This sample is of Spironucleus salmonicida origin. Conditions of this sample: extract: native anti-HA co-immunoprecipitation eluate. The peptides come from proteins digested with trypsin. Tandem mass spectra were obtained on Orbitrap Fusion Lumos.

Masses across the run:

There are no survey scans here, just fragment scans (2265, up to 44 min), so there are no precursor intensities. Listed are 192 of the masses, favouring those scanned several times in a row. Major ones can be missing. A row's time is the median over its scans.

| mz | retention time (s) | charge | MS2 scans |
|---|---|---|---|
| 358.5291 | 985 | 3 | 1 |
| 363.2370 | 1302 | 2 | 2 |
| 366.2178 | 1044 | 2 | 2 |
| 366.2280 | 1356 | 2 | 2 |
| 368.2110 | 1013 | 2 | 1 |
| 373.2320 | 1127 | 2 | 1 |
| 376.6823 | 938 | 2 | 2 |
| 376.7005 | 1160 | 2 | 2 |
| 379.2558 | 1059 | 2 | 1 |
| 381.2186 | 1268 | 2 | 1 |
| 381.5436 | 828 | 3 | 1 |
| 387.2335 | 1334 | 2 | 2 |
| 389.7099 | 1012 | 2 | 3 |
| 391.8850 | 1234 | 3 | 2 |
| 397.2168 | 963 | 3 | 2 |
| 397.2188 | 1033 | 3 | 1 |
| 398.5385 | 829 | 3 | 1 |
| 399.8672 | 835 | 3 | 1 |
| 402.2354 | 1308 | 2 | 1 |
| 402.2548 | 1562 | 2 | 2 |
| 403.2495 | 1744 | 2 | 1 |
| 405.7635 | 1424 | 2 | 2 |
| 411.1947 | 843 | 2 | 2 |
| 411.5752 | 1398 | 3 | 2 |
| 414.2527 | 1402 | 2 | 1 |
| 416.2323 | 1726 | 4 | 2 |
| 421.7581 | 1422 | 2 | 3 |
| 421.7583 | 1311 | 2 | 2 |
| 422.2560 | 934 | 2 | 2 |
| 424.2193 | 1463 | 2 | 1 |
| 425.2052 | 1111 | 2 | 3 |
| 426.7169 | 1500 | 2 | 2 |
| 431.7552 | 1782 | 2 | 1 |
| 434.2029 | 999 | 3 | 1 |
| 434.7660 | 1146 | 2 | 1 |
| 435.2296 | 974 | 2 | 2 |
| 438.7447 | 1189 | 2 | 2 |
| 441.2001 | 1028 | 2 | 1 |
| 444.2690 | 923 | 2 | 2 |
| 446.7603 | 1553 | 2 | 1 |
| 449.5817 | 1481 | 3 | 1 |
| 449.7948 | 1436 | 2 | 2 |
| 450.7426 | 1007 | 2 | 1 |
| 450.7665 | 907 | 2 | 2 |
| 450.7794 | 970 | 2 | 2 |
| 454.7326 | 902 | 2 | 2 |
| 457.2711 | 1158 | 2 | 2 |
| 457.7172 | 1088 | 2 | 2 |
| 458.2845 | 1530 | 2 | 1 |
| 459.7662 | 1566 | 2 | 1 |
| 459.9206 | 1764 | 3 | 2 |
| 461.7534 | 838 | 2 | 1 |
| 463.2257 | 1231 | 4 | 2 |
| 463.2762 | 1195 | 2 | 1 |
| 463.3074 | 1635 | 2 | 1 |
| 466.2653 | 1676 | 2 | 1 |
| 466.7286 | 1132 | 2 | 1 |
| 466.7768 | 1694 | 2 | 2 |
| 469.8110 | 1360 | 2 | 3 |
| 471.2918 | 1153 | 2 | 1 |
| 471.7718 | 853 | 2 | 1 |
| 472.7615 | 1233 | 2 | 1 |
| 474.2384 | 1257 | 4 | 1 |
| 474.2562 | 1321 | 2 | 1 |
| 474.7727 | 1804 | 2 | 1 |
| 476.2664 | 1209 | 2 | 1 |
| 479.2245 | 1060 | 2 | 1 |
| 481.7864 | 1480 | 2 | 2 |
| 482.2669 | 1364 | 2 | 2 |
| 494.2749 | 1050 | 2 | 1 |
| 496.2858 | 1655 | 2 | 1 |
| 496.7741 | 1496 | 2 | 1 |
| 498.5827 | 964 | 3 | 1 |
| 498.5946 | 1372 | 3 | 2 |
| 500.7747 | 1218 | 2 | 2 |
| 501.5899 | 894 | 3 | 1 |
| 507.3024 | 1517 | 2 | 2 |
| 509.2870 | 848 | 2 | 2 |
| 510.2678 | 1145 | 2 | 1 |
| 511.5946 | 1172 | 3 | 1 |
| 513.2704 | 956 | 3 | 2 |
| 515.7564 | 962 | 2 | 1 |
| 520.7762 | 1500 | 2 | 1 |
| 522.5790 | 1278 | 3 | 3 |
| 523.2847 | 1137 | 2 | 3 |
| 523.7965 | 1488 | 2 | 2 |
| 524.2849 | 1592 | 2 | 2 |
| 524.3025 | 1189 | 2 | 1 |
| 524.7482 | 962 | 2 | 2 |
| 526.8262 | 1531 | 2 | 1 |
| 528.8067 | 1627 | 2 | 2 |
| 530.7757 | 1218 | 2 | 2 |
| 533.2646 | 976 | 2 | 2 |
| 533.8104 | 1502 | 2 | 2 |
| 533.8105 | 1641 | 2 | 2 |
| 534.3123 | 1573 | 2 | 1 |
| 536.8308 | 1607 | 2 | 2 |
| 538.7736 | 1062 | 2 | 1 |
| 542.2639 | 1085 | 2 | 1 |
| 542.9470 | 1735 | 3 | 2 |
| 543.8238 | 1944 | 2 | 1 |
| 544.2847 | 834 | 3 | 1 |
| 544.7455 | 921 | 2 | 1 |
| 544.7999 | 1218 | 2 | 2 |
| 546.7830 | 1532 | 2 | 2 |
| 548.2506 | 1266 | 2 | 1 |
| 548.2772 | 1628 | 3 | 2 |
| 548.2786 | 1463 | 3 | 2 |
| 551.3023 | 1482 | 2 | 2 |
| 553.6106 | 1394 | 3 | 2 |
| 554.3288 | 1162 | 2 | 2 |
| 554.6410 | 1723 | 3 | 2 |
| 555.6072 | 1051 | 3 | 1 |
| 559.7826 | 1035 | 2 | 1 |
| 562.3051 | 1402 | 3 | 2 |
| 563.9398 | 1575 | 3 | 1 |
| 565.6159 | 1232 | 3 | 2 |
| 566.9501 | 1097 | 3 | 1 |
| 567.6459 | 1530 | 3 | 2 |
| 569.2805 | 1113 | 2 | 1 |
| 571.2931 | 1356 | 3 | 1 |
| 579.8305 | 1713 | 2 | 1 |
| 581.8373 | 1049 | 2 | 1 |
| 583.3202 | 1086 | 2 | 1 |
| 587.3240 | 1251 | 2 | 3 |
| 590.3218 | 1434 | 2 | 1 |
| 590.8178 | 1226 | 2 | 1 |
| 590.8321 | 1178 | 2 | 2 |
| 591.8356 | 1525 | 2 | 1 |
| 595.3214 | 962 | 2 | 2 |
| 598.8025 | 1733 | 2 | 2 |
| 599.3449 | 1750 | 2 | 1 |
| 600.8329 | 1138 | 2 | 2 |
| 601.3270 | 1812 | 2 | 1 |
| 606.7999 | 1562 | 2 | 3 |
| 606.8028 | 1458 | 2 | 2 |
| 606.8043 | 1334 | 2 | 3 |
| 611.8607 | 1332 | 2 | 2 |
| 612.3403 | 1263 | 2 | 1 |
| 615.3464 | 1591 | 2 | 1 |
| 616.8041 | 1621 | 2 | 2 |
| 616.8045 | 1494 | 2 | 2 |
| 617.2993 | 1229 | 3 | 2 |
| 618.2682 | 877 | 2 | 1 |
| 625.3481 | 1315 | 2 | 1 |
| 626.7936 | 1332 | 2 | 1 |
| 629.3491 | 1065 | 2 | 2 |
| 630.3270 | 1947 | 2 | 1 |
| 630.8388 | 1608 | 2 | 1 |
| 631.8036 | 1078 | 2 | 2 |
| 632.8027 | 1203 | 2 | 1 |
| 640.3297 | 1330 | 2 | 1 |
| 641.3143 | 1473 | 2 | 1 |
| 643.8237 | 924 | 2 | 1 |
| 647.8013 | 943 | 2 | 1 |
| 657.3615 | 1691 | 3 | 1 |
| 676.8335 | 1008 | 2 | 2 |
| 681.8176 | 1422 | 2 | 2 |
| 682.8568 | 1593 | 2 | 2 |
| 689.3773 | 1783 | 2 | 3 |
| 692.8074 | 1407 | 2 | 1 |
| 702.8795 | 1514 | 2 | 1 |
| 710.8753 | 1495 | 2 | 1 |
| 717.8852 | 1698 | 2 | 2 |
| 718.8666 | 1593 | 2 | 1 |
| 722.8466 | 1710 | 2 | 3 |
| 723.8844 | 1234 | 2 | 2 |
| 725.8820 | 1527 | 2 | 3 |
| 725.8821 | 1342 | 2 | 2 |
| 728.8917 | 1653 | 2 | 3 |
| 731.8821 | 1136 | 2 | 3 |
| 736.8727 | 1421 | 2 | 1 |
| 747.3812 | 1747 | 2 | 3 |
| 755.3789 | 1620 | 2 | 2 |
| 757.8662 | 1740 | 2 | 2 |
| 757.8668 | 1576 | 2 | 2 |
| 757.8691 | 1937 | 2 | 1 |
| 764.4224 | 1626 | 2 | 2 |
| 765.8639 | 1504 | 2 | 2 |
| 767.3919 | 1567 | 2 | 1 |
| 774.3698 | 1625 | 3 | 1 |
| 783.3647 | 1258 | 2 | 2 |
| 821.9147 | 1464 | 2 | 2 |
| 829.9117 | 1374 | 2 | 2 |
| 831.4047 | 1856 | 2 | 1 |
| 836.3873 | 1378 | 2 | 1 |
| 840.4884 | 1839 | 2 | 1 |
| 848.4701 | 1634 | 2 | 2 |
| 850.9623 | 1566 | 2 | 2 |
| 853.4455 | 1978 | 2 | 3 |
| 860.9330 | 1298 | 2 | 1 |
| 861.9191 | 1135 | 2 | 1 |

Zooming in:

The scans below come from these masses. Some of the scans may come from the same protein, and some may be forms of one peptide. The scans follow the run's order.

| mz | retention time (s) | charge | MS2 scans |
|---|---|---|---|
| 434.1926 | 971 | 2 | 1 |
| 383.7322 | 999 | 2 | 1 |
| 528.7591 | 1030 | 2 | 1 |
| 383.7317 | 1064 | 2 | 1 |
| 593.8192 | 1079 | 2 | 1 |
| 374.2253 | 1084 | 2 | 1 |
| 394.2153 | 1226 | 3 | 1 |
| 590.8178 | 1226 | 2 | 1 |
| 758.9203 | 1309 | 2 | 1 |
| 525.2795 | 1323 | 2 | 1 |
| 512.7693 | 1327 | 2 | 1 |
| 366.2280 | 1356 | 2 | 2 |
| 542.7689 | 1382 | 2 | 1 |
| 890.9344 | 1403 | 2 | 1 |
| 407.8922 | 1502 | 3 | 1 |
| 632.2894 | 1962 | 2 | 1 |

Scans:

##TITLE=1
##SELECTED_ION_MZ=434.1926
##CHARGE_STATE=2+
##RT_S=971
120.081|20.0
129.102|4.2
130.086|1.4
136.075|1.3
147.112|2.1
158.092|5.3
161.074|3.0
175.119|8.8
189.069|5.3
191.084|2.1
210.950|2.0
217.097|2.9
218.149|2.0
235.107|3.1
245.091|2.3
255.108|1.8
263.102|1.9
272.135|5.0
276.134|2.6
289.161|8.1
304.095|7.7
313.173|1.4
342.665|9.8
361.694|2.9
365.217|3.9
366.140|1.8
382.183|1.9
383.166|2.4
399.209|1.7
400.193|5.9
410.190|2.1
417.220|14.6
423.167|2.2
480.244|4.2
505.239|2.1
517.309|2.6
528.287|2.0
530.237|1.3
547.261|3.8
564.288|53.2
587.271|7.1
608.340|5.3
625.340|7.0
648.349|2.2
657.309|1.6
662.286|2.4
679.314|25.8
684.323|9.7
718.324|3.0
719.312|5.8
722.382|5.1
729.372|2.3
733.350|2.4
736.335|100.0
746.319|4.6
Sequence: MGDFQNR
Match confidence: 0.99
Next best: nothing close
Protein: Outer-arm dynein gamma (SS50377_25678, A0A9P8RWI0)
Ion assignments: {"imm. F": 120.081, "y1-NH3": 158.092, "a2": 161.074, "y1": 175.119, "b2": 189.069, "int. DF-CO": 235.107, "int. DF": 263.102, "y2-NH3": 272.135, "int. FQ": 276.134, "y2": 289.161, "b3": 304.095, "y3-H2O": 399.209, "y3-NH3": 400.193, "y3": 417.220, "y4-NH3": 547.261, "y4": 564.288, "y5-NH3": 662.286, "y5": 679.314, "y6-H2O": 718.324, "y6-NH3": 719.312, "y6": 736.335}

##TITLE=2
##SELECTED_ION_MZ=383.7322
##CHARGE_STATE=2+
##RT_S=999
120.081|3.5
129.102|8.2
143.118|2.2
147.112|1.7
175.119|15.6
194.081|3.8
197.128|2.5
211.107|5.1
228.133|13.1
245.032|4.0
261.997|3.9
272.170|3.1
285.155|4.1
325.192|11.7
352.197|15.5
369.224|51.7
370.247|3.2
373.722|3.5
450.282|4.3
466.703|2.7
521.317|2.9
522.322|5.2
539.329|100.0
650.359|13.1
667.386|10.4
Sequence: VQGIPPR
Match confidence: 0.99
Next best: nothing close
Protein: Outer-arm dynein gamma (SS50377_25678, A0A9P8RWI0)
Ion assignments: {"y1": 175.119, "b2-NH3": 211.107, "b2": 228.133, "y2": 272.170, "b3": 285.155, "y3-NH3": 352.197, "y3": 369.224, "y5": 539.329, "y6-NH3": 650.359, "y6": 667.386}

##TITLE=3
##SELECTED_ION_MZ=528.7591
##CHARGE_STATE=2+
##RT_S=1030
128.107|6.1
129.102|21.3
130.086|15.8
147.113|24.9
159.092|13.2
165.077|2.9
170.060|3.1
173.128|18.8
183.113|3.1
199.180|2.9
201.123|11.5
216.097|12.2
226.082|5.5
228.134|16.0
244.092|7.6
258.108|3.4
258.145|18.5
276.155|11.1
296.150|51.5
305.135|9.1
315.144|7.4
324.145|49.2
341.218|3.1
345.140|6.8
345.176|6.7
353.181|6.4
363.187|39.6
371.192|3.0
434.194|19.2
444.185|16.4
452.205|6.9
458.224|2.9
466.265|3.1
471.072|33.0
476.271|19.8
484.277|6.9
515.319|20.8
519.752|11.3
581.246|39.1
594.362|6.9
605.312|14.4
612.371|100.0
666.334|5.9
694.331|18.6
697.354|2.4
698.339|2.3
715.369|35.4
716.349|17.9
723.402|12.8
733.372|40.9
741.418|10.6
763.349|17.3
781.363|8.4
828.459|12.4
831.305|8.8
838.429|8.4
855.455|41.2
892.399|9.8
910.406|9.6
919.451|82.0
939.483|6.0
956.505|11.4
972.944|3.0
Sequence: HWQEISEK
Match confidence: 0.99
Next best: nothing close
Protein: Outer-arm dynein gamma (SS50377_25678, A0A9P8RWI0)
Ion assignments: {"y1-H2O": 129.102, "y1-NH3": 130.086, "y1": 147.113, "imm. W": 159.092, "int. QE": 258.108, "y2-H2O": 258.145, "y2": 276.155, "a2": 296.150, "int. WQ": 315.144, "b2": 324.145, "y3-H2O": 345.176, "int. QEI-H2O": 353.181, "y3": 363.187, "int. QEI": 371.192, "b3-H2O": 434.194, "int. WQE": 444.185, "b3": 452.205, "int. QEIS": 458.224, "y4": 476.271, "precursor-H2O^2": 519.752, "b4": 581.246, "y5": 605.312, "a5": 666.334, "b5": 694.331, "y6-NH3": 716.349, "y6": 733.372, "b6-H2O": 763.349, "b6": 781.363, "b7-H2O": 892.399, "b7": 910.406, "y7": 919.451}
Likely also present: VTNEPPTGIK/2 at m/z 528.29, with b2 201.123, y5 515.319, y6 612.371, y7 741.418, y8 855.455, y9 956.505

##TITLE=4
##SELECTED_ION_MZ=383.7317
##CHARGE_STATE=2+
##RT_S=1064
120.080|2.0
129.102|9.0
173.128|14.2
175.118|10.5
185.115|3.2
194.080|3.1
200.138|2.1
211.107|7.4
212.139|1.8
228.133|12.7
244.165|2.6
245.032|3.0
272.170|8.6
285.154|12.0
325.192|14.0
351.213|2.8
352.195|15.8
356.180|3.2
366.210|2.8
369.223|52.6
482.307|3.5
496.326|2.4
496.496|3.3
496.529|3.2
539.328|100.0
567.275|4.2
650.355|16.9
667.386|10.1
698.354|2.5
Same precursor as scan 2. The peaks in common include that scan's b2, b3, y1, y2, y3, y5 and y6.
Sequence: VQGIPPR
Match confidence: 0.99
Next best: nothing close
Protein: Outer-arm dynein gamma (SS50377_25678, A0A9P8RWI0)
Ion assignments: {"y1": 175.118, "a2": 200.138, "b2-NH3": 211.107, "b2": 228.133, "y2": 272.170, "b3": 285.154, "y3-H2O": 351.213, "y3-NH3": 352.195, "y3": 369.223, "y4": 482.307, "y5": 539.328, "y6-NH3": 650.355, "y6": 667.386}

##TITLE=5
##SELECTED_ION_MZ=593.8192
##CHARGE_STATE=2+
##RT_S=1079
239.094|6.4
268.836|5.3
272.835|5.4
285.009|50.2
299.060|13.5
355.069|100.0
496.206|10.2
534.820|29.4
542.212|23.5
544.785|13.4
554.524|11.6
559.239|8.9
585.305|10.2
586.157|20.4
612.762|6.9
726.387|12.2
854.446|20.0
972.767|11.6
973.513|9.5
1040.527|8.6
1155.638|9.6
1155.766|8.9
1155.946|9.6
Sequence: VNQIRDQWK
Match confidence: 0.90
Next best: nothing close
Protein: Outer-arm dynein gamma (SS50377_25678, A0A9P8RWI0)
Ion assignments: {"precursor-NH3^2": 585.305, "b6": 726.387, "b7": 854.446, "y7": 973.513, "b8": 1040.527}

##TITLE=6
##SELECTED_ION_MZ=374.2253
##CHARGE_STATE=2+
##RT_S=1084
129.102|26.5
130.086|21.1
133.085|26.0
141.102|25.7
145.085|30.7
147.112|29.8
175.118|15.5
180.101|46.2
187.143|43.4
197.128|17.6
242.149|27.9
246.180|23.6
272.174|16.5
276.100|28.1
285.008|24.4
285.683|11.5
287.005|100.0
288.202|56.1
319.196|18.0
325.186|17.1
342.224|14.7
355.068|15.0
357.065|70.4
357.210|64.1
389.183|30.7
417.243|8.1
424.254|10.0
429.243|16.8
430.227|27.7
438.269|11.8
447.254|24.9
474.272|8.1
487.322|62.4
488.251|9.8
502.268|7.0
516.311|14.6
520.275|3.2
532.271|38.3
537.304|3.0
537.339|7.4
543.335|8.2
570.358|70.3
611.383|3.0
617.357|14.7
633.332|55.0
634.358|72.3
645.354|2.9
Sequence: IM[+15.9949]GALVK
Match confidence: 0.98
Next best: nothing close
Protein: Outer-arm dynein gamma (SS50377_25678, A0A9P8RWI0)
Ion assignments: {"y1-H2O": 129.102, "y1-NH3": 130.086, "y1": 147.112, "b2-CH4SO": 197.128, "y2": 246.180, "b4-CH4SO": 325.186, "precursor-CH4SO^2": 342.224, "b4": 389.183, "b5-CH4SO": 438.269, "a5": 474.272, "y5": 487.322, "b5": 502.268, "b6-CH4SO": 537.339, "y6-CH4SO": 570.358, "y6": 634.358}

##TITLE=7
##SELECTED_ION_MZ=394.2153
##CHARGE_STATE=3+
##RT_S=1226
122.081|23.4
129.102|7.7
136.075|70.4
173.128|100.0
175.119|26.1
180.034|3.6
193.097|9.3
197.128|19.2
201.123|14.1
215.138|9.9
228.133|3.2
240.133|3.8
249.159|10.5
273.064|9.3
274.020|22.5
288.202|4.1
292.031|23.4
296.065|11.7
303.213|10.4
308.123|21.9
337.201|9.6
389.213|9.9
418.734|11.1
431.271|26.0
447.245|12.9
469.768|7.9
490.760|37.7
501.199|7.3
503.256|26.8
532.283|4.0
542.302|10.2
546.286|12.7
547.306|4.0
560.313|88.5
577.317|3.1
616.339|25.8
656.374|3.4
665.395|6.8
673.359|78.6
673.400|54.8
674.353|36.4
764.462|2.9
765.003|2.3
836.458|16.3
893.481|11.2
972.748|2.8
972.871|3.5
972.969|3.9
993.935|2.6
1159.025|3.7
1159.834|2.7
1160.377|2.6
Sequence: SLSGYLEQKR
Match confidence: 0.99
Next best: nothing close
Protein: Outer-arm dynein gamma (SS50377_25678, A0A9P8RWI0)
Ion assignments: {"imm. Y": 136.075, "a2": 173.128, "y1": 175.119, "b2": 201.123, "y2": 303.213, "int. SGY": 308.123, "y5^2": 337.201, "y6^2": 418.734, "y3": 431.271, "y7^2": 447.245, "y8^2": 490.760, "y4-H2O": 542.302, "y9^2": 547.306, "y4": 560.313, "y5-NH3": 656.374, "y5": 673.400, "y6": 836.458, "y7": 893.481}

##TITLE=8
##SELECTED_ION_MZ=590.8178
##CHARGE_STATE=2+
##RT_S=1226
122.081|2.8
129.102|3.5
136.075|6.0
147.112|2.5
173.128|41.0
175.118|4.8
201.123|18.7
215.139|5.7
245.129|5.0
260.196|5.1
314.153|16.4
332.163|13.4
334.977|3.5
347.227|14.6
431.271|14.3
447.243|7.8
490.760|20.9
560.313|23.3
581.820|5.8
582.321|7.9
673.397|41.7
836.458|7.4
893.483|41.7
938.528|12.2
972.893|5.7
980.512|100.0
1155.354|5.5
Same neutral mass as scan 7, at another charge and at about the same time. Shared peaks include that scan's y1, y3, y4, y5, y6, y7, y7^2 and y8^2.
Sequence: SLSGYLEQKR
Match confidence: 0.99
Next best: nothing close
Protein: Outer-arm dynein gamma (SS50377_25678, A0A9P8RWI0)
Ion assignments: {"imm. Y": 136.075, "a2": 173.128, "y1": 175.118, "b2": 201.123, "y3": 431.271, "y7^2": 447.243, "y8^2": 490.760, "y4": 560.313, "y5": 673.397, "y6": 836.458, "y7": 893.483, "y8": 980.512}

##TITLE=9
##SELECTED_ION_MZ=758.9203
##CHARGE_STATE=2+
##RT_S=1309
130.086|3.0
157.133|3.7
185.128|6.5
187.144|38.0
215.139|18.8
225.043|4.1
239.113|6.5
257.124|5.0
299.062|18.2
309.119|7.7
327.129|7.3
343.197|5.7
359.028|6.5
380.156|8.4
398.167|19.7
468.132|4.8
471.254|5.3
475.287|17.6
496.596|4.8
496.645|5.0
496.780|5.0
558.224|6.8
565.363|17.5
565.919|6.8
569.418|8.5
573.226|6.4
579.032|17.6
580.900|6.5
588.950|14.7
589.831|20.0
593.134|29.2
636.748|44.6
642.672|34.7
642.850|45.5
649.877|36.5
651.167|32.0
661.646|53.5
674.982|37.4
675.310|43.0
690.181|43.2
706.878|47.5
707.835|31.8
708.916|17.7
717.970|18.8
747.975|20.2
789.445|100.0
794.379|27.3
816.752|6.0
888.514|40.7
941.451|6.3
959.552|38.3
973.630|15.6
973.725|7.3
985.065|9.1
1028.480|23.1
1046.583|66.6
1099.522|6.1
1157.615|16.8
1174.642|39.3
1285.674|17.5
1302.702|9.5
Sequence: TIQQSAVSVQSQLK
Match confidence: 0.99
Next best: nothing close
Protein: Outer-arm dynein gamma (SS50377_25678, A0A9P8RWI0)
Ion assignments: {"y1-NH3": 130.086, "a2": 187.144, "b2": 215.139, "b3": 343.197, "b4": 471.254, "y4": 475.287, "y12-H2O^2": 642.850, "y7": 789.445, "y8": 888.514, "y9": 959.552, "y10": 1046.583, "y11-NH3": 1157.615, "y11": 1174.642, "y12-NH3": 1285.674, "y12": 1302.702}

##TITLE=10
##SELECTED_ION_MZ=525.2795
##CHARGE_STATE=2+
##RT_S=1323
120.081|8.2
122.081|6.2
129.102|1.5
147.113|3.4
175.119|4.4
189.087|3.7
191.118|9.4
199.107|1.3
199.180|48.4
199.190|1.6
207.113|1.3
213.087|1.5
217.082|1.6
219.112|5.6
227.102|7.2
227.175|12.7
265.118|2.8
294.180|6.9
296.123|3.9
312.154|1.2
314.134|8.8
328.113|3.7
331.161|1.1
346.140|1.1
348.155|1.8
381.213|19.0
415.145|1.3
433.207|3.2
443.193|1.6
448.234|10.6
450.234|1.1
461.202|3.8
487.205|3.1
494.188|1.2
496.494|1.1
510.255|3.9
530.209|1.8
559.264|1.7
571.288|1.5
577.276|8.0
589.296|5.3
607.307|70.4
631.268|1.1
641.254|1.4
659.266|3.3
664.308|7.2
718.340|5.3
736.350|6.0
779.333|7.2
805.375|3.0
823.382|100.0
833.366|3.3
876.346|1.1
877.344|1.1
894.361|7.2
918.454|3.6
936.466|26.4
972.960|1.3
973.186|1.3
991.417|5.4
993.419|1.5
Sequence: ILSEPESFK
Match confidence: 0.99
Next best: nothing close
Protein: Outer-arm dynein gamma (SS50377_25678, A0A9P8RWI0)
Ion assignments: {"imm. F": 120.081, "y1-H2O": 129.102, "y1": 147.113, "int. SE-CO": 189.087, "int. EP-CO": 199.107, "a2": 199.180, "int. SE": 217.082, "int. EP": 227.102, "b2": 227.175, "y2": 294.180, "int. SEP-H2O": 296.123, "int. SEP": 314.134, "y3": 381.213, "int. PESF": 461.202, "y4": 510.255, "y5-H2O": 589.296, "y5": 607.307, "y6-H2O": 718.340, "y6": 736.350, "y7-H2O": 805.375, "y7": 823.382, "y8-H2O": 918.454, "y8": 936.466}

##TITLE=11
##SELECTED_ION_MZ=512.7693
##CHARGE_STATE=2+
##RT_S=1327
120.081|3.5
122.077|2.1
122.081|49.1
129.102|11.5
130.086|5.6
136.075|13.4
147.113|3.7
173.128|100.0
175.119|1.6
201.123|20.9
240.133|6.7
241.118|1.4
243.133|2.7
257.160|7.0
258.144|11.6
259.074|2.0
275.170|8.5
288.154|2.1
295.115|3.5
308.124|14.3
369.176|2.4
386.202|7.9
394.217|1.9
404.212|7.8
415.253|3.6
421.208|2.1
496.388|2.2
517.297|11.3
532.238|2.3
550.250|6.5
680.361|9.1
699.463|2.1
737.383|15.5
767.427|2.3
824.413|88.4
Against scan 8, this peptide measures about 156.10 Da lighter. Shared peaks include that scan's b2. Moved by the same mass: that scan's y3 to 275.170 (y2 here), y4 to 404.212 (y3 here), y5 to 517.297 (y4 here), y6 to 680.361 (y5 here), y7 to 737.383 (y6 here).
Sequence: SLSGYLEQK
Match confidence: 0.99
Next best: nothing close
Protein: Outer-arm dynein gamma (SS50377_25678, A0A9P8RWI0)
Ion assignments: {"y1-H2O": 129.102, "y1-NH3": 130.086, "imm. Y": 136.075, "y1": 147.113, "a2": 173.128, "b2": 201.123, "int. LE": 243.133, "y2-H2O": 257.160, "y2-NH3": 258.144, "y2": 275.170, "b3": 288.154, "int. SGY": 308.124, "y3-H2O": 386.202, "y3": 404.212, "int. LSGY": 421.208, "y4": 517.297, "y5": 680.361, "y6": 737.383, "y7": 824.413}

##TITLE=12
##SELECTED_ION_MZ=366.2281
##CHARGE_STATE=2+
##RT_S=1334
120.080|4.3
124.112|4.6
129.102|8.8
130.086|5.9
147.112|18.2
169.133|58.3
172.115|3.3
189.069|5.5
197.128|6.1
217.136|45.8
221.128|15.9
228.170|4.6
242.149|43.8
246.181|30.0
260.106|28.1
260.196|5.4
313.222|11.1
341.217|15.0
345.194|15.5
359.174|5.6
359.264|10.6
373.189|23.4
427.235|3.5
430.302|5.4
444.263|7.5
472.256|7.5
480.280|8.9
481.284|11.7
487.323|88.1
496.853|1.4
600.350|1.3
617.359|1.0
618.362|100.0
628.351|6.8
Relative to scan 6, the neutral mass is about 15.99 Da lighter. Shared peaks include that scan's y1, y2 and y5. Moved by the same mass: that scan's b4 to 373.189, y6 to 618.362.
Sequence: IMGALVK
Match confidence: 0.99
Next best: nothing close
Protein: Outer-arm dynein gamma (SS50377_25678, A0A9P8RWI0)
Ion assignments: {"y1-H2O": 129.102, "y1-NH3": 130.086, "y1": 147.112, "int. MG": 189.069, "a2": 217.136, "y2-H2O": 228.170, "int. GAL": 242.149, "y2": 246.181, "int. MGA": 260.106, "int. GALV": 341.217, "a4": 345.194, "y3": 359.264, "b4": 373.189, "y4": 430.302, "y5": 487.323, "y6": 618.362}

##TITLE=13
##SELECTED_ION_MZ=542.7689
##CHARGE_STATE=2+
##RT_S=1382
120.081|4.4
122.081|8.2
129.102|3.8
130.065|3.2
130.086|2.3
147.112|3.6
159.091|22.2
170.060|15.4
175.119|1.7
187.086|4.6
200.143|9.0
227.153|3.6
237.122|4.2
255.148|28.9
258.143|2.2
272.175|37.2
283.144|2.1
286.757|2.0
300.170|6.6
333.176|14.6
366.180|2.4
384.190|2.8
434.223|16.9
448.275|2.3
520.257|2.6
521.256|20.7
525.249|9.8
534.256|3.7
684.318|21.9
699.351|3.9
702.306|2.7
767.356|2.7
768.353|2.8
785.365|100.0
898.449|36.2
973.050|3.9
Sequence: WLTYSTGEK
Match confidence: 0.99
Next best: nothing close
Protein: Outer-arm dynein gamma (SS50377_25678, A0A9P8RWI0)
Ion assignments: {"y1-H2O": 129.102, "y1-NH3": 130.086, "y1": 147.112, "imm. W": 159.091, "y2-H2O": 258.143, "a2": 272.175, "b2": 300.170, "y3": 333.176, "y4": 434.223, "y5": 521.256, "precursor-NH3^2": 534.256, "y6": 684.318, "y7-H2O": 767.356, "y7": 785.365, "y8": 898.449}

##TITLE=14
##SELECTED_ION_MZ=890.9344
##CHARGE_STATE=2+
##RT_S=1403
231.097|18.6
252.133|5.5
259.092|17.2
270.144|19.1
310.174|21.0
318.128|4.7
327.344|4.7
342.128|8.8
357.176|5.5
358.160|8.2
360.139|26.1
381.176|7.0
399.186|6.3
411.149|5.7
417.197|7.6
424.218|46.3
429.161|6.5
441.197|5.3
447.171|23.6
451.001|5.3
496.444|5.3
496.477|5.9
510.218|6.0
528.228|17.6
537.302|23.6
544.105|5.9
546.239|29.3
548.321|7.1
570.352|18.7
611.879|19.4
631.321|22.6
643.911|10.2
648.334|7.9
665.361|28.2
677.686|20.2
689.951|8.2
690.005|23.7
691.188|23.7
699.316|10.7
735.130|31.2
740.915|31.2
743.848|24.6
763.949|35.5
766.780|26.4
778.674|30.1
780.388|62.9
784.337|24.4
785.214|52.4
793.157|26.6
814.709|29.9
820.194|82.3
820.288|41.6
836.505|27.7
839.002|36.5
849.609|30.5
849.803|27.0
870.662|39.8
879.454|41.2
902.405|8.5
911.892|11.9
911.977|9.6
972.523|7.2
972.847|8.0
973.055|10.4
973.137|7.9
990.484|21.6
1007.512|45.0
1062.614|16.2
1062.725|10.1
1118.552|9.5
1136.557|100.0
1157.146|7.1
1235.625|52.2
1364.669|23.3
Sequence: VSTEEVEQVDQLNYK
Match confidence: 0.99
Next best: nothing close
Protein: Outer-arm dynein gamma (SS50377_25678, A0A9P8RWI0)
Ion assignments: {"b3-H2O": 270.144, "y2": 310.174, "int. STE": 318.128, "int. TEE-H2O": 342.128, "int. VEQ": 357.176, "int. EEV": 358.160, "int. TEE": 360.139, "b4-H2O": 399.186, "b4": 417.197, "y3": 424.218, "int. STEE": 447.171, "b5-H2O": 528.228, "y4": 537.302, "b5": 546.239, "y5-NH3": 648.334, "y5": 665.361, "y6": 780.388, "y7": 879.454, "b8": 902.405, "y8-NH3": 990.484, "y8": 1007.512, "y9-H2O": 1118.552, "y9": 1136.557, "y10": 1235.625, "y11": 1364.669}

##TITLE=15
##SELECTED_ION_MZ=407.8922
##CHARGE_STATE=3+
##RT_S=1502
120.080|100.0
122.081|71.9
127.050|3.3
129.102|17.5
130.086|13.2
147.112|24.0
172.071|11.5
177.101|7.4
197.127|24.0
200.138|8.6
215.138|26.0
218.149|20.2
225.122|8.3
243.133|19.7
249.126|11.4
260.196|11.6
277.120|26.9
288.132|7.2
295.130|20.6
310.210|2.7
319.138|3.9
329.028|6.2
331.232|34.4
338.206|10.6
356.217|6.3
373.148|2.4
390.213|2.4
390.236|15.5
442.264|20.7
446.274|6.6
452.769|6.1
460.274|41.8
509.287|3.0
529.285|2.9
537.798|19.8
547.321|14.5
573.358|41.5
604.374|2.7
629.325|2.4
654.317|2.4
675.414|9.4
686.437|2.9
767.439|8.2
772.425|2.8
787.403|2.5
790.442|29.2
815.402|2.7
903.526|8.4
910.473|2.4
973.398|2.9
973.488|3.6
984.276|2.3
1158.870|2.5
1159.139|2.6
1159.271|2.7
Sequence: FGNIDKTWIK
Match confidence: 0.99
Next best: nothing close
Protein: Outer-arm dynein gamma (SS50377_25678, A0A9P8RWI0)
Ion assignments: {"imm. F": 120.080, "y1-H2O": 129.102, "y1-NH3": 130.086, "y1": 147.112, "a2": 177.101, "y2": 260.196, "b3": 319.138, "y3": 446.274, "y8^2": 509.287, "y9-NH3^2": 529.285, "y9^2": 537.798, "y4": 547.321, "y5": 675.414, "y6-H2O": 772.425, "y6": 790.442, "y7": 903.526}

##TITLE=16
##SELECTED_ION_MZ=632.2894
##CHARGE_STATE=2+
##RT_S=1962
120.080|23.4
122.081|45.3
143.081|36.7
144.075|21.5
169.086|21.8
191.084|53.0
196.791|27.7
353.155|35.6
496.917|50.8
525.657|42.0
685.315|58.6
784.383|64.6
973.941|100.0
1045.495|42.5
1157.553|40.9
Sequence: SMNFVFDEFK
Match confidence: 0.90
Next best: nothing close
Protein: Outer-arm dynein gamma (SS50377_25678, A0A9P8RWI0)
Ion assignments: {"imm. F": 120.080, "a2": 191.084, "y5": 685.315, "y6": 784.383, "y8": 1045.495}

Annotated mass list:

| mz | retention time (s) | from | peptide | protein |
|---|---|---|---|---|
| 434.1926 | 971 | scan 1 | MGDFQNR | Outer-arm dynein gamma (A0A9P8RWI0) |
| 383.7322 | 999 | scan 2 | VQGIPPR | Outer-arm dynein gamma (A0A9P8RWI0) |
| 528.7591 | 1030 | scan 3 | HWQEISEK | Outer-arm dynein gamma (A0A9P8RWI0) |
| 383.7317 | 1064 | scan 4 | VQGIPPR | Outer-arm dynein gamma (A0A9P8RWI0) |
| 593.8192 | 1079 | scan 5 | VNQIRDQWK | Outer-arm dynein gamma (A0A9P8RWI0) |
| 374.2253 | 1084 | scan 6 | IM[+15.9949]GALVK | Outer-arm dynein gamma (A0A9P8RWI0) |
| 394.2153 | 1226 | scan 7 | SLSGYLEQKR | Outer-arm dynein gamma (A0A9P8RWI0) |
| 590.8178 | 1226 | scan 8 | SLSGYLEQKR | Outer-arm dynein gamma (A0A9P8RWI0) |
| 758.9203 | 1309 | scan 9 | TIQQSAVSVQSQLK | Outer-arm dynein gamma (A0A9P8RWI0) |
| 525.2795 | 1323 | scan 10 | ILSEPESFK | Outer-arm dynein gamma (A0A9P8RWI0) |
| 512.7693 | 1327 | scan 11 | SLSGYLEQK | Outer-arm dynein gamma (A0A9P8RWI0) |
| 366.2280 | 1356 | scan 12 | IMGALVK | Outer-arm dynein gamma (A0A9P8RWI0) |
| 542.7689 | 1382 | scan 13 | WLTYSTGEK | Outer-arm dynein gamma (A0A9P8RWI0) |
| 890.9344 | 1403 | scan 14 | VSTEEVEQVDQLNYK | Outer-arm dynein gamma (A0A9P8RWI0) |
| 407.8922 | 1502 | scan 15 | FGNIDKTWIK | Outer-arm dynein gamma (A0A9P8RWI0) |
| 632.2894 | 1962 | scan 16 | SMNFVFDEFK | Outer-arm dynein gamma (A0A9P8RWI0) |

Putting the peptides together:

- Scans 1, 2, 3, 4, 5, 6, 7, 8, 9, 10, 11, 12, 13, 14, 15 and 16: 13 peptides of Outer-arm dynein gamma (SS50377_25678, A0A9P8RWI0). These scans cover residues 1328-1334, 1363-1377, 1380-1393, 1428-1434, 1454-1462, 1518-1524, 1567-1574, 1583-1591, 1624-1642, 1731-1740 and 1778-1787 of its 4861 residues.